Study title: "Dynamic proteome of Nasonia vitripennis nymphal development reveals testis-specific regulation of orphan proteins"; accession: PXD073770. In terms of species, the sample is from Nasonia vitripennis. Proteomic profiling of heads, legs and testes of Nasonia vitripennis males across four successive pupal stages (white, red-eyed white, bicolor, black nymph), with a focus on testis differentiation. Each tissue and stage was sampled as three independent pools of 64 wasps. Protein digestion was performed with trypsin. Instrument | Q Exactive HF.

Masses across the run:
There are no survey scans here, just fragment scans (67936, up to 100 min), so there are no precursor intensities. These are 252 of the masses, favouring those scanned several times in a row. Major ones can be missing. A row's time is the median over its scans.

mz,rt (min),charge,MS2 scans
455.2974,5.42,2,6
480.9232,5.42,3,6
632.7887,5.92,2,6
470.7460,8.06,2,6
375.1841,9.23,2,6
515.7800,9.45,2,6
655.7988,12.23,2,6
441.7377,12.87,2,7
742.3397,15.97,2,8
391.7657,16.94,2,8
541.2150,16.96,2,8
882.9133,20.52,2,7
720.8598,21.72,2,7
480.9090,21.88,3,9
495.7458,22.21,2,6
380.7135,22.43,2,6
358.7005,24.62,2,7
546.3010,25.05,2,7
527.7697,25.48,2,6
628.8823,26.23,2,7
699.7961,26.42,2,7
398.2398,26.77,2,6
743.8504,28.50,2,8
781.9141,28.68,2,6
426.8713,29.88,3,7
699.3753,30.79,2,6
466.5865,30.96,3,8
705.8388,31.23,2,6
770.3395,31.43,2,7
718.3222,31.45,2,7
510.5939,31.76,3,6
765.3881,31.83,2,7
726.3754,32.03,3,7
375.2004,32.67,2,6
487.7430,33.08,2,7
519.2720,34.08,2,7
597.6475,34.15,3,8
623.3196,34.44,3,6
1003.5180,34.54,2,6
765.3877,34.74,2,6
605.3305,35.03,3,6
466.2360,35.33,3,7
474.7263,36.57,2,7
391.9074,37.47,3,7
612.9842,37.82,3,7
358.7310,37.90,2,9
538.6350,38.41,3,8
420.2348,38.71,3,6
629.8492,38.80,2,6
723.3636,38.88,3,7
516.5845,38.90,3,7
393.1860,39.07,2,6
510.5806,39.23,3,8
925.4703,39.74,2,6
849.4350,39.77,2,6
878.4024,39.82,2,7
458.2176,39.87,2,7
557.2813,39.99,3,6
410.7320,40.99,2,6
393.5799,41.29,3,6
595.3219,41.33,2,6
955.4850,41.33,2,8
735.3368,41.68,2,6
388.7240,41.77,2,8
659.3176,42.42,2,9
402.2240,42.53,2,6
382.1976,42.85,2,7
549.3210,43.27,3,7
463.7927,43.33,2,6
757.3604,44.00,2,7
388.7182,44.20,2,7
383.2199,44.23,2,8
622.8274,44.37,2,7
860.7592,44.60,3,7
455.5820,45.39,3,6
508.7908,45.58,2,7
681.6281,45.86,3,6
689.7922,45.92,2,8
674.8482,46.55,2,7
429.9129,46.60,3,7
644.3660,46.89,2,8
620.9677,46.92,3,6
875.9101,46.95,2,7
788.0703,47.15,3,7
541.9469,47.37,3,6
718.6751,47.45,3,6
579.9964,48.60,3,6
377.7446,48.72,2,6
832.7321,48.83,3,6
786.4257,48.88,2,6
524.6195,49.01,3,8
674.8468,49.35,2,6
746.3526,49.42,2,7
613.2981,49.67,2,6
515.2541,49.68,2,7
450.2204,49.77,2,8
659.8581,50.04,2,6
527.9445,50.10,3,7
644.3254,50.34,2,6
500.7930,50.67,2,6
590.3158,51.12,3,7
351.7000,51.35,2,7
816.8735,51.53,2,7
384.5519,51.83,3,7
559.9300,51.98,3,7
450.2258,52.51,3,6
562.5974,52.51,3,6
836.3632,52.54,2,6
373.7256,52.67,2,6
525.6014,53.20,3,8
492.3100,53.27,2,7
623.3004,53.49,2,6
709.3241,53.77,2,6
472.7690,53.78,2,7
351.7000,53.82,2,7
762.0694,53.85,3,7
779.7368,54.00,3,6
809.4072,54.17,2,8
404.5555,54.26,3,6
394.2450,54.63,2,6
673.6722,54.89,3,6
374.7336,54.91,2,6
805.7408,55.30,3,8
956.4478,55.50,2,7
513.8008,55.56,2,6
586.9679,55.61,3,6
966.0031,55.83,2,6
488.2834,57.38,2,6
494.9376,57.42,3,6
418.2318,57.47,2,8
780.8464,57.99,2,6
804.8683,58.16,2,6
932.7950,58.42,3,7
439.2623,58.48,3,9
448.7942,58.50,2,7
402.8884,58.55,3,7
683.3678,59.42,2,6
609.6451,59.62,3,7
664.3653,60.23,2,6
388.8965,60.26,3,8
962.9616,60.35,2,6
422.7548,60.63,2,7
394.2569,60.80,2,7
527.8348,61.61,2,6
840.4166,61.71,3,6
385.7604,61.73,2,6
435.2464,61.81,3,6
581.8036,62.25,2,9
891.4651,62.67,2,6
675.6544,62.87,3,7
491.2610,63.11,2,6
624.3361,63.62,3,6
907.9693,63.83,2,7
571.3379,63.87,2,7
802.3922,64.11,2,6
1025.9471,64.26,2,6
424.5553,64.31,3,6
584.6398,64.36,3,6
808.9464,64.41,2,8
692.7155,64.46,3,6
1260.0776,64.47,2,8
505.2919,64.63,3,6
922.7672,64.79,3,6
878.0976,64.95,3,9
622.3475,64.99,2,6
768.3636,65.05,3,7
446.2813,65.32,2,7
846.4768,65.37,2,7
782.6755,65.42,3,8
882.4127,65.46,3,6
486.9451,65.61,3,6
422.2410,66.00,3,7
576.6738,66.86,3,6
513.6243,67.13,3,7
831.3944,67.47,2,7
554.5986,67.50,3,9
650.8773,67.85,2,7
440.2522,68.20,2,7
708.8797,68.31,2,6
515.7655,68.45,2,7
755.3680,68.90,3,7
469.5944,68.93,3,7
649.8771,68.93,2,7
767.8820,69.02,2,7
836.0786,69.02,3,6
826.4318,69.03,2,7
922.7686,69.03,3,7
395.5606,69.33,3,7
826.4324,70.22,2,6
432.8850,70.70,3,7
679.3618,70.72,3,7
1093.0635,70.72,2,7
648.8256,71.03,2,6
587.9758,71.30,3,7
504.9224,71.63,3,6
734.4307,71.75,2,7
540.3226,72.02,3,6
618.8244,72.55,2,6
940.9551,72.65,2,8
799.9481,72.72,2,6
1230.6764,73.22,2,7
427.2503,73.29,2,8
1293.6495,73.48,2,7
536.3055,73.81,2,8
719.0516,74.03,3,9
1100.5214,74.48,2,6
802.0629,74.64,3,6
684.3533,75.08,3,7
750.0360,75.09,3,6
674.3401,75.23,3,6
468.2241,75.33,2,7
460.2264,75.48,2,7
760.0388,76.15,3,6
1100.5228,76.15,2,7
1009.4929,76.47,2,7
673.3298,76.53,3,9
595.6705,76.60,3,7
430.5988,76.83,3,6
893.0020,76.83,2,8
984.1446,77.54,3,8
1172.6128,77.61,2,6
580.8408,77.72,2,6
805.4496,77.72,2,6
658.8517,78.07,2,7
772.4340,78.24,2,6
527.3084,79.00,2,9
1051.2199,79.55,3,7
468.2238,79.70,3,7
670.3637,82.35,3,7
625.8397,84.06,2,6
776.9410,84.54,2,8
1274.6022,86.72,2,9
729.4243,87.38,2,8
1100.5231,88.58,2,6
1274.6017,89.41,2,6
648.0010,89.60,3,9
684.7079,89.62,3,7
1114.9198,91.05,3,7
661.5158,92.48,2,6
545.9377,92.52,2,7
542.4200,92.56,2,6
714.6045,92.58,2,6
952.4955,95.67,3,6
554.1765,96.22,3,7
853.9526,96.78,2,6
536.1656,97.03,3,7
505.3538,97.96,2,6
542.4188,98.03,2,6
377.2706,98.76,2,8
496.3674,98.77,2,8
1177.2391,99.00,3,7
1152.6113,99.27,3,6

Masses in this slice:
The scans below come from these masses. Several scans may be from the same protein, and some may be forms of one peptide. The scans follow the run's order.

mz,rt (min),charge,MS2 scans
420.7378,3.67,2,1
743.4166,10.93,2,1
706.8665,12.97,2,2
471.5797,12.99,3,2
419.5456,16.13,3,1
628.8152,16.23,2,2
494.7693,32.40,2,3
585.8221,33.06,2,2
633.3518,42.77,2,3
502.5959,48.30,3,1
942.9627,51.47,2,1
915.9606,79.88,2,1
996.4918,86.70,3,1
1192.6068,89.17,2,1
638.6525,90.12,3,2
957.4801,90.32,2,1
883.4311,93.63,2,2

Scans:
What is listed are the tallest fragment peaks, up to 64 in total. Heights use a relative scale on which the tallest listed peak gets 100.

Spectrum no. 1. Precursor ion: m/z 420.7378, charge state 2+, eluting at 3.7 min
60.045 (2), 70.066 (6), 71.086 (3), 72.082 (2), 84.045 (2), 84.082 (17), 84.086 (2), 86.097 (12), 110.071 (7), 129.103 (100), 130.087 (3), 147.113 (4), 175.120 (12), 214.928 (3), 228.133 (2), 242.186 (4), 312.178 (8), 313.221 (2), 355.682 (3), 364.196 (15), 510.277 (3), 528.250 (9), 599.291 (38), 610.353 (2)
Identified fragments: -
Proposed peptide: no peptide assigned

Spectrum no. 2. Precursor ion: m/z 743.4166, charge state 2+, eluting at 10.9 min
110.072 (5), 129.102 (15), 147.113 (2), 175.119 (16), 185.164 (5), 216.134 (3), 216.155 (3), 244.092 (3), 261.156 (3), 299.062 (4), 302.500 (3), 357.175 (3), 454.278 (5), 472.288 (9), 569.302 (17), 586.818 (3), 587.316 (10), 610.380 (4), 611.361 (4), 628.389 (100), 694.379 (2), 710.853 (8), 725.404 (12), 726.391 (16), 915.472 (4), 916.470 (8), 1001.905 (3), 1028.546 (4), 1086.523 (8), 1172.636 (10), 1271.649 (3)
Identified fragments: -
Proposed peptide: no reliable match

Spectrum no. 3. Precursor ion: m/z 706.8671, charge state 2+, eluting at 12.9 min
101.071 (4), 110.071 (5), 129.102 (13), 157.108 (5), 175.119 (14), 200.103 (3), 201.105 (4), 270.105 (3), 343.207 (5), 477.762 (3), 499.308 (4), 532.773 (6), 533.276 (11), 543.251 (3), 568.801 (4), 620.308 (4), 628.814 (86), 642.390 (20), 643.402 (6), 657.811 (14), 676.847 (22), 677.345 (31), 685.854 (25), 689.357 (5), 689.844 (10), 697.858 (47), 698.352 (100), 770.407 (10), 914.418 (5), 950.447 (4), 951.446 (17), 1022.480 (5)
Identified fragments:
ion	m/z
y1 +R	175.119
y3 +PA	343.207
y4 +R	499.308
y10++	628.814
b4	543.251
b7 +ELE	914.418
y1-H2O	157.108
precursor-H2O++	697.858
precursor-NH3++	698.352
imm Q	101.071
Proposed peptide: REQEELERPAR
Probability: 0.99
Source protein: ATP synthase F(0) complex subunit e, mitochondrial (100120143, A0A7M6UDK3)

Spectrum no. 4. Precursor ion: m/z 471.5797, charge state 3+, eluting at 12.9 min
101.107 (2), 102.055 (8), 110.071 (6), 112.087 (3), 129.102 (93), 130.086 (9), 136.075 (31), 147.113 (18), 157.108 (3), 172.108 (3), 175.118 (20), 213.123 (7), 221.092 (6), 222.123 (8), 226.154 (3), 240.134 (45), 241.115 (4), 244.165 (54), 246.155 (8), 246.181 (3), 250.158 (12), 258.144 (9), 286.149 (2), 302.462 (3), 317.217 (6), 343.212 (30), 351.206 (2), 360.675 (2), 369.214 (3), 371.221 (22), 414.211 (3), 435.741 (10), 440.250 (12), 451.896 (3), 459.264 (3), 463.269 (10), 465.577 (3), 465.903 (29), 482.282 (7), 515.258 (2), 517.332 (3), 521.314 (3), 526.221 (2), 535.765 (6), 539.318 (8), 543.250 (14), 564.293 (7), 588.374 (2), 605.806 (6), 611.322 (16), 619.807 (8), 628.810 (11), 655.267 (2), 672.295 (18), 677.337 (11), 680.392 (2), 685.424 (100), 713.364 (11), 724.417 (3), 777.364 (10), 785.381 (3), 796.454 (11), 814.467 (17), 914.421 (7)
The same neutral mass as scan 3, in a different charge state and at about the same time. Shared peaks include scan 3's b4, b7, y1, y3 and y10++.
Identified fragments:
ion	m/z
y1 +R	175.118
y2 +A	246.155
y3 +P	343.212
y3++	172.108
y4++ +R	250.158
y6++ +LE	371.221
y7++ +E	435.741
y9++ +QE	564.293
y10++ +E	628.810
b2 +RE	286.149
b3 +Q	414.211
b4 +E	543.250
b5 +E	672.295
b6 +L	785.381
b7 +E	914.421
b8++ +R	535.765
b10++ +PA	619.807
y1-H2O	157.108
y4-NH3	482.282
y5-NH3	611.322
y6-NH3	724.417
b4-NH3	526.221
b5-NH3	655.267
a4	515.258
precursor-H2O+++	465.577
precursor-NH3+++	465.903
imm E	102.055
imm R-NH3	112.087
Proposed peptide: REQEELERPAR
Probability: 0.99
Source protein: ATP synthase F(0) complex subunit e, mitochondrial (100120143, A0A7M6UDK3)

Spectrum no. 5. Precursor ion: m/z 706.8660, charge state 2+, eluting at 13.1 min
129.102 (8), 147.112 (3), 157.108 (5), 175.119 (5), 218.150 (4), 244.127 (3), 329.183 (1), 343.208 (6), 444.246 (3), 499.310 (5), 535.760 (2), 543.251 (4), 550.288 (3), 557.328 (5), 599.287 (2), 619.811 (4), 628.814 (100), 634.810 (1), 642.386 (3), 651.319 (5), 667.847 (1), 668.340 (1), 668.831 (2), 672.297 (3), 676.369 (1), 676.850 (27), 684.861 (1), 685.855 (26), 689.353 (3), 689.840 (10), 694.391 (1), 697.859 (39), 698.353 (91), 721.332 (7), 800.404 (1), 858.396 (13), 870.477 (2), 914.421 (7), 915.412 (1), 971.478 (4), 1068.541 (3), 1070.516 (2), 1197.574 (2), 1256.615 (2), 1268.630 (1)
The same neutral mass as scan 4, in a different charge state and at about the same time. The peaks in common include scan 4's b4, b5, b7, b8++, b10++, y1, y3 and y10++.
Identified fragments:
ion	m/z
y1 +R	175.119
y3 +PA	343.208
y4 +R	499.310
y7 +ELE	870.477
y10 +EQE	1256.615
y10++	628.814
b4	543.251
b5 +E	672.297
b7 +LE	914.421
b8 +R	1070.516
b8++	535.760
b10++ +PA	619.811
y1-H2O	157.108
precursor-H2O++	697.859
precursor-NH3++	698.353
Proposed peptide: REQEELERPAR
Probability: 0.99
Source protein: ATP synthase F(0) complex subunit e, mitochondrial (100120143, A0A7M6UDK3)

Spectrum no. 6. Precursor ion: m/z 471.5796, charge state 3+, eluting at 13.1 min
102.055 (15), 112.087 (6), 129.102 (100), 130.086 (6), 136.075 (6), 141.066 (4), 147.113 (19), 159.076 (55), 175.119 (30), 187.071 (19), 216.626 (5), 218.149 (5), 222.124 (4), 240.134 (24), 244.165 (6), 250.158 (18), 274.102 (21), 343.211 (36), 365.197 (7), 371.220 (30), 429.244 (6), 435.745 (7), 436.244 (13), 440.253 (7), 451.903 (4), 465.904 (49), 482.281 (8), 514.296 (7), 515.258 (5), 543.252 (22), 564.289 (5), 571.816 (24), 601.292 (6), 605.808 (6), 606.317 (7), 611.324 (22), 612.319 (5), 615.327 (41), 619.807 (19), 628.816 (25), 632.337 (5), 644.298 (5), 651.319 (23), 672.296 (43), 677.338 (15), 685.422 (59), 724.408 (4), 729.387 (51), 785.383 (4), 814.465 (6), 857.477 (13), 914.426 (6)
The same precursor as scan 4 and at about the same time. Recurring here: that scan's b10++, y1, y3, y4++, y6++, y7++, y9++ and y10++.
Identified fragments:
ion	m/z
y1 +R	175.119
y3 +PA	343.211
y4++ +R	250.158
y6++ +LE	371.220
y7++ +E	435.745
y9++ +QE	564.289
y10++ +E	628.816
b4	543.252
b5 +E	672.296
b6 +L	785.383
b7 +E	914.426
b10++ +RPA	619.807
y4-NH3	482.281
y5-NH3	611.324
y6-NH3	724.408
a4	515.258
a5	644.298
precursor-NH3+++	465.904
imm E	102.055
imm R-NH3	112.087
Proposed peptide: REQEELERPAR
Probability: 0.99
Source protein: ATP synthase F(0) complex subunit e, mitochondrial (100120143, A0A7M6UDK3)

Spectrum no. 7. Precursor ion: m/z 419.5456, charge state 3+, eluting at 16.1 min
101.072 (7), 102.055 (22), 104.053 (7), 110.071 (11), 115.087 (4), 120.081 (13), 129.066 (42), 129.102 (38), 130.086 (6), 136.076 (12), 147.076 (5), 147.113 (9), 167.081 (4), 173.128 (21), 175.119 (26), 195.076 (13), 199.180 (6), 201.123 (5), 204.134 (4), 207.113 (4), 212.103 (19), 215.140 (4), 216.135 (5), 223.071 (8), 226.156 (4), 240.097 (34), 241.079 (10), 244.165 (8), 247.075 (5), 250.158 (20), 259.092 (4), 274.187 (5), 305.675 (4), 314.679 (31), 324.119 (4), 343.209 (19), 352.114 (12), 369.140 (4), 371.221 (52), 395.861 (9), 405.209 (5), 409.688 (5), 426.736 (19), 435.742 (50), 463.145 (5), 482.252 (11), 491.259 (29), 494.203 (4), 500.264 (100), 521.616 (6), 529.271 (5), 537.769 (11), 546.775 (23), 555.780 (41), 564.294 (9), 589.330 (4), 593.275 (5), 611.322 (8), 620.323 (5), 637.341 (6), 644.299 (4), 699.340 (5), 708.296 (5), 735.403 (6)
Relative to scan 6, the neutral mass is about 156.10 Da lighter. Recurring here: scan 6's y1, y3, y4++, y6++, y7++ and y9++.
Identified fragments:
ion	m/z
y1 +R	175.119
y3 +PA	343.209
y4++ +R	250.158
y5++ +E	314.679
y6++ +L	371.221
y7++ +E	435.742
y8++ +E	500.264
y9++ +Q	564.294
y5-NH3	611.322
y5-H2O++	305.675
y7-H2O++	426.736
y8-H2O++	491.259
y9-NH3++	555.780
b2-H2O	240.097
b2-NH3	241.079
b3-H2O	369.140
a1	102.055
int. EE	259.092
imm Q	101.072
Proposed peptide: EQEELERPAR
Probability: 0.99
Source protein: ATP synthase F(0) complex subunit e, mitochondrial (100120143, A0A7M6UDK3)

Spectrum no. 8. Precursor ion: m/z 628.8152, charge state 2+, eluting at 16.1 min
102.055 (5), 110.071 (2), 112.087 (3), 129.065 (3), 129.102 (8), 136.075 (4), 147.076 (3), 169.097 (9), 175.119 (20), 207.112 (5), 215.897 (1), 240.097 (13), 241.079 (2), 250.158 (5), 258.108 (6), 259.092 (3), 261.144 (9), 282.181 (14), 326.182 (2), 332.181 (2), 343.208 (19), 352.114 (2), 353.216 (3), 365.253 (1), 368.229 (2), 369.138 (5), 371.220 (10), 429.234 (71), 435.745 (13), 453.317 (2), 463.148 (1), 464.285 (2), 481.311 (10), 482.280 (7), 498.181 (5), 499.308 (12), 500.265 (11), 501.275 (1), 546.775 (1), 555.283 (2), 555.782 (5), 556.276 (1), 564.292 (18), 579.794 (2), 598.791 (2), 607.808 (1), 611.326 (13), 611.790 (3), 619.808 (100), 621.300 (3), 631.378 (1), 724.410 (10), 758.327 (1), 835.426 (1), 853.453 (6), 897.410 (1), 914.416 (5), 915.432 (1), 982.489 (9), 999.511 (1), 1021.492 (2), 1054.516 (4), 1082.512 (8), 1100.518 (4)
The same neutral mass as scan 7, at another charge and at about the same time. Recurring here: scan 7's y1, y3, y6++, y7++, y8++ and y9++.
Identified fragments:
ion	m/z
y1 +R	175.119
y3 +PA	343.208
y4 +R	499.308
y6++ +LE	371.220
y7++ +E	435.745
y8 +E	999.511
y8++	500.265
y9++ +Q	564.292
b2 +EQ	258.108
b6	758.327
b7 +R	914.416
b9 +PA	1082.512
y3-NH3	326.182
y4-NH3	482.280
y5-NH3	611.326
y6-NH3	724.410
y7-NH3	853.453
y8-NH3	982.489
y9-H2O++	555.283
y9-NH3++	555.782
b2-H2O	240.097
b2-NH3	241.079
b3-H2O	369.138
b4-H2O	498.181
a1	102.055
a9	1054.516
precursor-H2O++	619.808
int. PA	169.097
int. EE	259.092
imm R-NH3	112.087
Proposed peptide: EQEELERPAR
Probability: 0.99
Source protein: ATP synthase F(0) complex subunit e, mitochondrial (100120143, A0A7M6UDK3)

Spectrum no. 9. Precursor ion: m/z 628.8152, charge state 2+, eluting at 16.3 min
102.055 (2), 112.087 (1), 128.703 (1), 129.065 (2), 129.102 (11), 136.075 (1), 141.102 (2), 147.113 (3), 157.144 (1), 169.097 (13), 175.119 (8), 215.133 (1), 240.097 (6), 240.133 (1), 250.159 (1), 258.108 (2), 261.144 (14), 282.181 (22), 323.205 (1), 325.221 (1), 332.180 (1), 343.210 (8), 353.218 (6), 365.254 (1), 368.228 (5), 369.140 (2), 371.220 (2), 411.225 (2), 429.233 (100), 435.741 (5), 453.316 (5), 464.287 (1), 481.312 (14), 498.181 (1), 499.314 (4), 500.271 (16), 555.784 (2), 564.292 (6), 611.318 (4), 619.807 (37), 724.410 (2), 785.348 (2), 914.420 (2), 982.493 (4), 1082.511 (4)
Same precursor as scan 8 and at about the same time. Shared peaks include scan 8's b9, y1, y3, y4, y6++, y7++, y8++ and y9++.
Identified fragments:
ion	m/z
y1 +R	175.119
y3 +PA	343.210
y4 +R	499.314
y6++ +LE	371.220
y7++ +E	435.741
y8++ +E	500.271
y9++ +Q	564.292
b2 +EQ	258.108
b7	914.420
b9 +PA	1082.511
y5-NH3	611.318
y6-NH3	724.410
y8-NH3	982.493
y9-NH3++	555.784
b2-H2O	240.097
b3-H2O	369.140
b4-H2O	498.181
a1	102.055
precursor-H2O++	619.807
imm R-NH3	112.087
Proposed peptide: EQEELERPAR
Probability: 0.99
Source protein: ATP synthase F(0) complex subunit e, mitochondrial (100120143, A0A7M6UDK3)

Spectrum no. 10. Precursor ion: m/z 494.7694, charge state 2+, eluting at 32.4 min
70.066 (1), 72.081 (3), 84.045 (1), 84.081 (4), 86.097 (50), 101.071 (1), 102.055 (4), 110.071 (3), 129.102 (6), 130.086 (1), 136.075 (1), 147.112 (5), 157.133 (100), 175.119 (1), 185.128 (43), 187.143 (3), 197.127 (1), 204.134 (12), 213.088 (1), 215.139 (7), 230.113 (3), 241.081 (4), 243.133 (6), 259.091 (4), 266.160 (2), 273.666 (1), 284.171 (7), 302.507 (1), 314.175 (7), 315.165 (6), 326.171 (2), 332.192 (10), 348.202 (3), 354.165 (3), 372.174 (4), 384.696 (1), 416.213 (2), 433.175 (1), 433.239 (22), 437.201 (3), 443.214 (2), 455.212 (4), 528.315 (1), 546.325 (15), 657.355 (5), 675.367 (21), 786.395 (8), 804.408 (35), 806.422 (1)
Identified fragments:
ion	m/z
y1 +K	147.112
y2 +G	204.134
y3 +Q	332.192
y4 +T	433.239
y5 +L	546.325
y5++	273.666
y6 +E	675.367
y7 +E	804.408
b2 +AL	185.128
b3 +E	314.175
b4 +E	443.214
y1-H2O	129.102
y1-NH3	130.086
y3-NH3	315.165
y4-NH3	416.213
y5-H2O	528.315
y7-H2O	786.395
a2	157.133
int. LT-CO	187.143
int. LT-H2O	197.127
int. LT	215.139
int. TQ	230.113
int. EE-H2O	241.081
int. LE	243.133
int. EE	259.091
int. LEE-H2O	354.165
int. LEE	372.174
imm E-H2O	84.045
imm K-NH3	84.081
imm L/I	86.097
imm Q	101.071
imm E	102.055
Proposed peptide: ALEELTQGK
Probability: 0.99
Source protein: ATP synthase F(0) complex subunit e, mitochondrial (100120143, A0A7M6UDK3)

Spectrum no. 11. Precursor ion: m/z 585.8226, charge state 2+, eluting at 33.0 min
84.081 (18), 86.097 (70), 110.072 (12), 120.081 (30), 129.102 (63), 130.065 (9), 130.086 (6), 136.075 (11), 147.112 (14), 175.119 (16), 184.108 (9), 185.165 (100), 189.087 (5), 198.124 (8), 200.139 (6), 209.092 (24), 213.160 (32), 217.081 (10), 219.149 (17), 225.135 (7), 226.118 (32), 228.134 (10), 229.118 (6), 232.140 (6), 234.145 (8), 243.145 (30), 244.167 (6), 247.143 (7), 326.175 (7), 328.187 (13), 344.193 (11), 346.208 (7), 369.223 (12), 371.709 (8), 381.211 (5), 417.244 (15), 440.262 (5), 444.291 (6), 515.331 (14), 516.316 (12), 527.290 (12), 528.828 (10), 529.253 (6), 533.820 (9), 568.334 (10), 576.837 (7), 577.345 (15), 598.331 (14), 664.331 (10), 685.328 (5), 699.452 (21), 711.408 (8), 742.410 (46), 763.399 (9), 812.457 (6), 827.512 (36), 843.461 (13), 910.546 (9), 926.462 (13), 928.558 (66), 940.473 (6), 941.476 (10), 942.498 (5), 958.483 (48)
Identified fragments:
ion	m/z
y1 +K	147.112
y3 +QA	346.208
y4 +A	417.244
y5 +V	516.316
y7 +PE	742.410
y7++	371.709
y8 +T	843.461
y9 +D	958.483
b2 +VI	213.160
b3 +D	328.187
y1-H2O	129.102
y1-NH3	130.086
y2-H2O	200.139
y9-H2O	940.473
a2	185.165
imm K-NH3	84.081
imm L/I	86.097
Proposed peptide: VIDTPEVAQAK
Probability: 0.80
Other contenders: VLDTPEVAQAK (0.15)
The sequence fits with Ile and with Leu.
Source protein: Uncharacterized protein (100119640, A0A7M7G219)
Likely co-fragmented peptide: NKTQLAAVIGR (2+), giving y1 175.119, y2 232.140, b2 243.145, b3 344.193, y4 444.291, y5 515.331, y7 699.452, y8 827.512, y9 928.558

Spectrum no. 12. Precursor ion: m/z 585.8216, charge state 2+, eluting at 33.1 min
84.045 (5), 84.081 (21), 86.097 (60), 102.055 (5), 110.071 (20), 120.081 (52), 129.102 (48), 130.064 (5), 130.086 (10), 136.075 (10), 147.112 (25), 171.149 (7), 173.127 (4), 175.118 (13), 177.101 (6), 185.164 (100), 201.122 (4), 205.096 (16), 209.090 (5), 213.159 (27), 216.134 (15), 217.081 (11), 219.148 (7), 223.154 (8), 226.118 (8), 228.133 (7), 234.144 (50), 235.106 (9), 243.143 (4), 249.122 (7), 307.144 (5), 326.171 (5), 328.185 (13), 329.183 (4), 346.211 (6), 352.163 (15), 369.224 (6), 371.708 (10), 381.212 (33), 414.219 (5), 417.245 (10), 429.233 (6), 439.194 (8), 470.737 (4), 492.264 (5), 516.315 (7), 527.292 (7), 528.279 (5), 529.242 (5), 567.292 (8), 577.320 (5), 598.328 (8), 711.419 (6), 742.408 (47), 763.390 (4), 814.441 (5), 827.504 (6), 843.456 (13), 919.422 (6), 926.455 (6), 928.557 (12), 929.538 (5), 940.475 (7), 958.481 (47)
Identified fragments:
ion	m/z
y1 +K	147.112
y3 +QA	346.211
y4 +A	417.245
y5 +V	516.315
y7 +PE	742.408
y7++	371.708
y8 +T	843.456
y9 +D	958.481
b2 +VI	213.159
b3 +D	328.185
b4 +T	429.233
y1-H2O	129.102
y1-NH3	130.086
y2-NH3	201.122
y3-NH3	329.183
y9-H2O	940.475
y9-H2O++	470.737
a2	185.164
int. DT	217.081
int. PEV	326.171
imm E-H2O	84.045
imm K-NH3	84.081
imm L/I	86.097
imm E	102.055
Proposed peptide: VIDTPEVAQAK
Probability: 0.80
Other contenders: VLDTPEVAQAK (0.15)
The sequence fits with Ile and with Leu.
Source protein: Uncharacterized protein (100119640, A0A7M7G219)

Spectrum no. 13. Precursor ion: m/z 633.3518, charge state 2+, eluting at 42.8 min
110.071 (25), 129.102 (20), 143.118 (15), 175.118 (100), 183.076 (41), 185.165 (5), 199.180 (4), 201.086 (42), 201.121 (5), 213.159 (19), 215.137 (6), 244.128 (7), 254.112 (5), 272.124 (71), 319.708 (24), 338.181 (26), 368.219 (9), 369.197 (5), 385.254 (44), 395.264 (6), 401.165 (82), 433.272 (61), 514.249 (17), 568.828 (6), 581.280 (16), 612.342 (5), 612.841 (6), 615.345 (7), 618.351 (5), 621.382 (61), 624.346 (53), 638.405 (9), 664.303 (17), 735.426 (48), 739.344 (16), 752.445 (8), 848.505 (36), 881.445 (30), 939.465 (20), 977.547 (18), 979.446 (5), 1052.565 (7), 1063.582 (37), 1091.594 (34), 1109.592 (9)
Identified fragments:
ion	m/z
y1 +R	175.118
y3 +PI	385.254
y5 +PR	638.405
y5++	319.708
y6 +N	752.445
y7++ +L	433.272
y10++ +AAE	568.828
b2 +[Acetyl]-SA	201.086
b3 +A	272.124
b4 +E	401.165
b5 +L	514.249
b8 +NPR	881.445
y5-NH3	621.382
y6-NH3	735.426
y6-NH3++	368.219
y7-NH3	848.505
y8-NH3	977.547
b2-H2O	183.076
b3-H2O	254.112
a3	244.128
precursor-H2O++	624.346
Proposed peptide: [Acetyl]-SAAELNPRPIR
Probability: 0.99
Source protein: ATP synthase F(0) complex subunit e, mitochondrial (100120143, A0A7M6UDK3)

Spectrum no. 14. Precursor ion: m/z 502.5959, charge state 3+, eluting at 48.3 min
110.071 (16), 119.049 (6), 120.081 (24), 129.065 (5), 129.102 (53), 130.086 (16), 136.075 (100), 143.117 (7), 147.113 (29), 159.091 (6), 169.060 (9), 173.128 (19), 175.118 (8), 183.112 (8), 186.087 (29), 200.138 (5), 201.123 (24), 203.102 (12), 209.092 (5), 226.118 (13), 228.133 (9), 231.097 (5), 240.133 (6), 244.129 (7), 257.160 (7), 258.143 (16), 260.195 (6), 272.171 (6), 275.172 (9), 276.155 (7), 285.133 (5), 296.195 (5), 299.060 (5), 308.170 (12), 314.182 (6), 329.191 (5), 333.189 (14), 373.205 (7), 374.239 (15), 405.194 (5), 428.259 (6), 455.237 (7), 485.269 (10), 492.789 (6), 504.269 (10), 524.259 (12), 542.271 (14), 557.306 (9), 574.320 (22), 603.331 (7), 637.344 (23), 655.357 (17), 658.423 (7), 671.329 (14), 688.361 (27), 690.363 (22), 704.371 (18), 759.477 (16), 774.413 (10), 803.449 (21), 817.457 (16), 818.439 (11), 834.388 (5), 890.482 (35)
Identified fragments:
ion	m/z
y1 +K	147.113
y2 +Q	275.172
y3 +V	374.239
y5 +AE	574.320
y6 +N	688.361
b3 +AVH	308.170
b4 +F	455.237
b5 +S	542.271
b6 +L	655.357
y1-H2O	129.102
y1-NH3	130.086
y2-H2O	257.160
y2-NH3	258.143
y4-H2O	485.269
y6-NH3	671.329
y7-NH3	834.388
b5-H2O	524.259
b6-H2O	637.344
a2	143.117
int. SL-CO	173.128
int. SL-H2O	183.112
int. NA	186.087
int. VQ-CO	200.138
int. SL	201.123
int. VQ	228.133
int. HF	285.133
imm H	110.071
imm F	120.081
imm Y	136.075
Proposed peptide: AVHFSLYNAEVQK
Probability: 0.99
Source protein: Uncharacterized protein (100119640, A0A7M7G219)

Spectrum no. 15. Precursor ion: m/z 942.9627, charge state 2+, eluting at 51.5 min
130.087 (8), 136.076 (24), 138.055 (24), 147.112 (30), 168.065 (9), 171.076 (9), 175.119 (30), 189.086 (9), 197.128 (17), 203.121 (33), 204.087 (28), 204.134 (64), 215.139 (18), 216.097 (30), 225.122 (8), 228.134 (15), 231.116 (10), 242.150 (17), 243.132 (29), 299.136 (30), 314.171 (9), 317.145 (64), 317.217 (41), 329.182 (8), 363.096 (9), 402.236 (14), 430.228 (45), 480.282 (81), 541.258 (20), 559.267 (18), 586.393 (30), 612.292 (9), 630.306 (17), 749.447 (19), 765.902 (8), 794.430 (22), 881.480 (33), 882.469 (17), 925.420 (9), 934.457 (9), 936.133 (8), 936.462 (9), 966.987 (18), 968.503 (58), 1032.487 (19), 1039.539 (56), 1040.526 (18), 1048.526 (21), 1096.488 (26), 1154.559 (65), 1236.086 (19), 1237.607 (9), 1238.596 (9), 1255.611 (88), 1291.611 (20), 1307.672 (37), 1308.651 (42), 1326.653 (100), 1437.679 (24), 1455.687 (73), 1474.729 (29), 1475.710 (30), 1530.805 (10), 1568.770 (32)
Identified fragments:
ion	m/z
y1 +K	147.112
y2 +G	204.134
y3 +L	317.217
y4 +Y	480.282
y7 +SNI	794.430
y8 +S	881.480
y9 +S	968.503
y10 +A	1039.539
y11 +D	1154.559
y12 +T	1255.611
y13 +A	1326.653
y14 +E	1455.687
y15 +L	1568.770
b2 +TS	189.086
b3 +Q	317.145
b4 +L	430.228
b5 +E	559.267
b6 +A	630.306
y1-NH3	130.087
y12-H2O	1237.607
y12-NH3	1238.596
y13-H2O	1308.651
y14-H2O	1437.679
b2-H2O	171.076
b3-H2O	299.136
b5-H2O	541.258
b6-H2O	612.292
a4	402.236
precursor-NH3++	934.457
int. LE-CO	215.139
int. SQ	216.097
int. LE-H2O	225.122
int. NI	228.134
int. QL	242.150
int. LE	243.132
int. LEA	314.171
int. SQL	329.182
imm Y	136.076
Proposed peptide: TSQLEATDASSSNIYLGK
Probability: 0.99
Source protein: Signal recognition particle receptor subunit beta (A0A7M7QHK7)

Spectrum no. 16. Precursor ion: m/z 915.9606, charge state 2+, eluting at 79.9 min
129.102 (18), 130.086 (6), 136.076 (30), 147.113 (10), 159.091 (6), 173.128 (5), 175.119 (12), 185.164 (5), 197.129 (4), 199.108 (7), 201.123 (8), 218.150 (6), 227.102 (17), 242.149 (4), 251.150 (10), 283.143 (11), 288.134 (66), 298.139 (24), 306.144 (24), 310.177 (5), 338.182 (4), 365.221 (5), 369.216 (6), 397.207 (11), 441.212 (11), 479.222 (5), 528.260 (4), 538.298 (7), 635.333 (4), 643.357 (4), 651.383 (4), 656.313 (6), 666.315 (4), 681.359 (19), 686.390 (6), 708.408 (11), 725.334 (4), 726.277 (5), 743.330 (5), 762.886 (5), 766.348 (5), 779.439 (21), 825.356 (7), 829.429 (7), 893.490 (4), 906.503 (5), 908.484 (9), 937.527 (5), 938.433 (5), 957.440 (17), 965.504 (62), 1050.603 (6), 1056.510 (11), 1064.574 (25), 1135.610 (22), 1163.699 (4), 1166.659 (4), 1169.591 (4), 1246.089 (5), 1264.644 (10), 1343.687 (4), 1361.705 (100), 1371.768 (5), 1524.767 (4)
Identified fragments: -
Proposed peptide: no confident match

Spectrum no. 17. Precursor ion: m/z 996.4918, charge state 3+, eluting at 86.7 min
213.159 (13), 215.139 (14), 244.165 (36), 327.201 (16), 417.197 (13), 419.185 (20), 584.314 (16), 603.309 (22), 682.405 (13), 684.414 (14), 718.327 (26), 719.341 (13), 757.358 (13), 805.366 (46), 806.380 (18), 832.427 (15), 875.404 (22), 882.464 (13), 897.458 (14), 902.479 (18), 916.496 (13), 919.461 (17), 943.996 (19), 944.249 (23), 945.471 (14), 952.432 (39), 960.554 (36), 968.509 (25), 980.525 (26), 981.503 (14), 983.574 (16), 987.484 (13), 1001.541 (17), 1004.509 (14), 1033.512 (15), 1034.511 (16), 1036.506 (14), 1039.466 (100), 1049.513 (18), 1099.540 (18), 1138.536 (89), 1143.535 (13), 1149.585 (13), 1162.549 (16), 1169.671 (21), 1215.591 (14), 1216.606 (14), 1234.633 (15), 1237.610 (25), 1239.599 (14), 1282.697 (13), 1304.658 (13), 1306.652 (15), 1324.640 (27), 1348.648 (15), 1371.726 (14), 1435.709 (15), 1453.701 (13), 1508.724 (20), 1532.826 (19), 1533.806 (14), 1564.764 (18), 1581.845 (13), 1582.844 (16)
Identified fragments: -
Proposed peptide: unidentified

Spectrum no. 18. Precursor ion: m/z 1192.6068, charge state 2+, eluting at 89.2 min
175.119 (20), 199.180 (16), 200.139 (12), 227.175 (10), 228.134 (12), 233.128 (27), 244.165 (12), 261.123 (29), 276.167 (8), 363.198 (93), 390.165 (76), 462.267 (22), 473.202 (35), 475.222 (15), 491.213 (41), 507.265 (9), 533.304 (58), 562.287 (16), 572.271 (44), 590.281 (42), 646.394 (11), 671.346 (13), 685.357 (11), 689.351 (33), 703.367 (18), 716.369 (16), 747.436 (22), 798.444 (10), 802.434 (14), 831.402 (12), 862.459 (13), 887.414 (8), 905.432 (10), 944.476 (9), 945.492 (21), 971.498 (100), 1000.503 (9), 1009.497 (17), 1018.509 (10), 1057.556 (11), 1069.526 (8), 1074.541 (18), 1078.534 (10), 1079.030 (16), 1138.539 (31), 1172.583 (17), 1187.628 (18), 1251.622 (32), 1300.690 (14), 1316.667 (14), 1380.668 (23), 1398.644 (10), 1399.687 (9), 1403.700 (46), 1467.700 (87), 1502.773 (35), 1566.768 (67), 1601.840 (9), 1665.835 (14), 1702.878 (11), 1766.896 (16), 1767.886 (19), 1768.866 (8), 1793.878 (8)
Identified fragments: -
Proposed peptide: unidentified

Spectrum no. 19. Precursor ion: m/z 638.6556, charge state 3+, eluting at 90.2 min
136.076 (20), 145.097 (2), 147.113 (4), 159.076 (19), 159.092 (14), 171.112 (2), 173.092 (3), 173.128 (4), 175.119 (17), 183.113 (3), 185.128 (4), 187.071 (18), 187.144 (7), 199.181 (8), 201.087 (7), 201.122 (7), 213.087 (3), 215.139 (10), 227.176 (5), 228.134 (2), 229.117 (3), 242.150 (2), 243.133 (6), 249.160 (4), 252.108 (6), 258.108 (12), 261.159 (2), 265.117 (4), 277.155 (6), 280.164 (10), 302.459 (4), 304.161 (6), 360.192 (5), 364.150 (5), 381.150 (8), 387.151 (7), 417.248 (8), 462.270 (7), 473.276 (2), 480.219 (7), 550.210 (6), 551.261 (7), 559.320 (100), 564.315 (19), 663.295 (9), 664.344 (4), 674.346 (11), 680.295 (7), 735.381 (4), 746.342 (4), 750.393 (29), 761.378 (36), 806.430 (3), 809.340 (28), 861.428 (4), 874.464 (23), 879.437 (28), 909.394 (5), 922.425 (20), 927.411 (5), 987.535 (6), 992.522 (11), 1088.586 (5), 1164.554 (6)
Identified fragments:
ion	m/z
y1 +R	175.119
y4 +SLS	462.270
y5 +P	559.320
y5++	280.164
y6 +D	674.346
y7 +S	761.378
y8 +L	874.464
y10 +TL	1088.586
b2 +DA	187.071
b3 +A	258.108
b4 +E	387.151
b5 +Y	550.210
b6 +L	663.295
b8 +YT	927.411
b8-H2O	909.394
a2	159.076
int. AE-CO	173.092
int. LS-CO	173.128
int. LS-H2O	183.113
int. TL-CO	187.144
int. LL-CO	199.181
int. AE	201.087
int. LS	201.122
int. DP	213.087
int. TL	215.139
int. LL	227.176
int. YL-CO	249.160
int. YT	265.117
int. YL	277.155
int. AEY	364.150
imm Y	136.076
Proposed peptide: DAAEYLYTLLSDPSLSR
Probability: 0.99
Source protein: Signal recognition particle receptor subunit beta (A0A7M7QHK7)
Likely co-fragmented peptide: NHEVAEELLEWFLER (3+), giving b2 252.108, y2 304.161, b3 381.150, y3 417.248, b4 480.219, b5 551.261, y4 564.315, b6 680.295, y5 750.393, b7 809.340, y6 879.437, b8 922.425, y7 992.522, b10 1164.554

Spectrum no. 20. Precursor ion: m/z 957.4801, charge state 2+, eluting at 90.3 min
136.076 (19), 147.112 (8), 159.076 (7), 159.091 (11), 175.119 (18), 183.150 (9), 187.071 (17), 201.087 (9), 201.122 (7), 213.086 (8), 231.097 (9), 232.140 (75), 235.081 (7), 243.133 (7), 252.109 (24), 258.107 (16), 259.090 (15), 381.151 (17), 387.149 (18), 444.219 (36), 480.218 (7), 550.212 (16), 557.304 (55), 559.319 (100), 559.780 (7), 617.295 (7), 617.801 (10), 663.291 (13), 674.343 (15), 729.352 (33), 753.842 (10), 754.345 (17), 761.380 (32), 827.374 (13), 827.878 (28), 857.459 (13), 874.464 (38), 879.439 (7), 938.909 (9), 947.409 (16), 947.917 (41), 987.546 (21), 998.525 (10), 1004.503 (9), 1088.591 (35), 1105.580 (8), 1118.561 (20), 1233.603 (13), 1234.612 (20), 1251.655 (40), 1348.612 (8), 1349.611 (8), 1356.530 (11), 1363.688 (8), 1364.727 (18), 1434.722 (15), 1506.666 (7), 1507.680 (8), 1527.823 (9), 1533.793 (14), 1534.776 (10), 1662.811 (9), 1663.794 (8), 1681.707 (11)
Same neutral mass as scan 19, at another charge and at about the same time. The peaks in common include that scan's b5, b6, y1, y5, y6, y7, y8 and y10.
Identified fragments:
ion	m/z
y1 +R	175.119
y5	559.319
y6 +D	674.343
y7 +S	761.380
y8 +L	874.464
y9 +L	987.546
y10 +T	1088.591
y11 +Y	1251.655
y12 +L	1364.727
b2 +DA	187.071
b3 +A	258.107
b4 +E	387.149
b5 +Y	550.212
b6 +L	663.291
y11-NH3	1234.612
a2	159.076
imm Y	136.076
Proposed peptide: DAAEYLYTLLSDPSLSR
Probability: 0.99
Source protein: Signal recognition particle receptor subunit beta (A0A7M7QHK7)

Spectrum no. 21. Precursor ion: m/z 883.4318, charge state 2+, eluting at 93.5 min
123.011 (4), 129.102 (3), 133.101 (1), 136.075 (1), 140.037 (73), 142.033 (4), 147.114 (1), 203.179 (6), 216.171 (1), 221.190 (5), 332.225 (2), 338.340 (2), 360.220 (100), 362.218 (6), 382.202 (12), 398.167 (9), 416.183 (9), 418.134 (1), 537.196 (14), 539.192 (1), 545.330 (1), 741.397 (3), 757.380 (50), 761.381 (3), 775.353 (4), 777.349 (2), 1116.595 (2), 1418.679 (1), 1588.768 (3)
Identified fragments: -
Proposed peptide: no reliable match

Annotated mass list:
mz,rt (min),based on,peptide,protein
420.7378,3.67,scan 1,unknown,-
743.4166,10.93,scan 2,unknown,-
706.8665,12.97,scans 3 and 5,REQEELERPAR,"ATP synthase F(0) complex subunit e, mitochondrial (A0A7M6UDK3)"
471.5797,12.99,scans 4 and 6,REQEELERPAR,"ATP synthase F(0) complex subunit e, mitochondrial (A0A7M6UDK3)"
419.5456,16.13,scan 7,EQEELERPAR,"ATP synthase F(0) complex subunit e, mitochondrial (A0A7M6UDK3)"
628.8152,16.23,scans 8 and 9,EQEELERPAR,"ATP synthase F(0) complex subunit e, mitochondrial (A0A7M6UDK3)"
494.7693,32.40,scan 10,ALEELTQGK,"ATP synthase F(0) complex subunit e, mitochondrial (A0A7M6UDK3)"
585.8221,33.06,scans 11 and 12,VIDTPEVAQAK (I or L uncertain),Uncharacterized protein (A0A7M7G219)
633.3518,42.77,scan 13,[Acetyl]-SAAELNPRPIR,"ATP synthase F(0) complex subunit e, mitochondrial (A0A7M6UDK3)"
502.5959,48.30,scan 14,AVHFSLYNAEVQK,Uncharacterized protein (A0A7M7G219)
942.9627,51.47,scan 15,TSQLEATDASSSNIYLGK,Signal recognition particle receptor subunit beta (A0A7M7QHK7)
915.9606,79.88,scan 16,unknown,-
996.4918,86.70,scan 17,unknown,-
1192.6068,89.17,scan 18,unknown,-
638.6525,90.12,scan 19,DAAEYLYTLLSDPSLSR,Signal recognition particle receptor subunit beta (A0A7M7QHK7)
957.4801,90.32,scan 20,DAAEYLYTLLSDPSLSR,Signal recognition particle receptor subunit beta (A0A7M7QHK7)
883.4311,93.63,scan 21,unknown,-

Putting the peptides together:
- Scans 3, 4, 5, 6, 7, 8, 9, 10 and 13: 4 peptides of ATP synthase F(0) complex subunit e, mitochondrial (100120143, A0A7M6UDK3). These scans cover residues 2-12, 47-57 and 75-83 of its 83 residues.
- Scans 11, 12 and 14: 2 peptides of Uncharacterized protein (100119640, A0A7M7G219). These scans cover residues 41-51 and 114-126 of its 157 residues.
- Scans 15, 19 and 20: 2 peptides of Signal recognition particle receptor subunit beta (A0A7M7QHK7). These scans cover residues 131-147 and 185-202 of its 245 residues.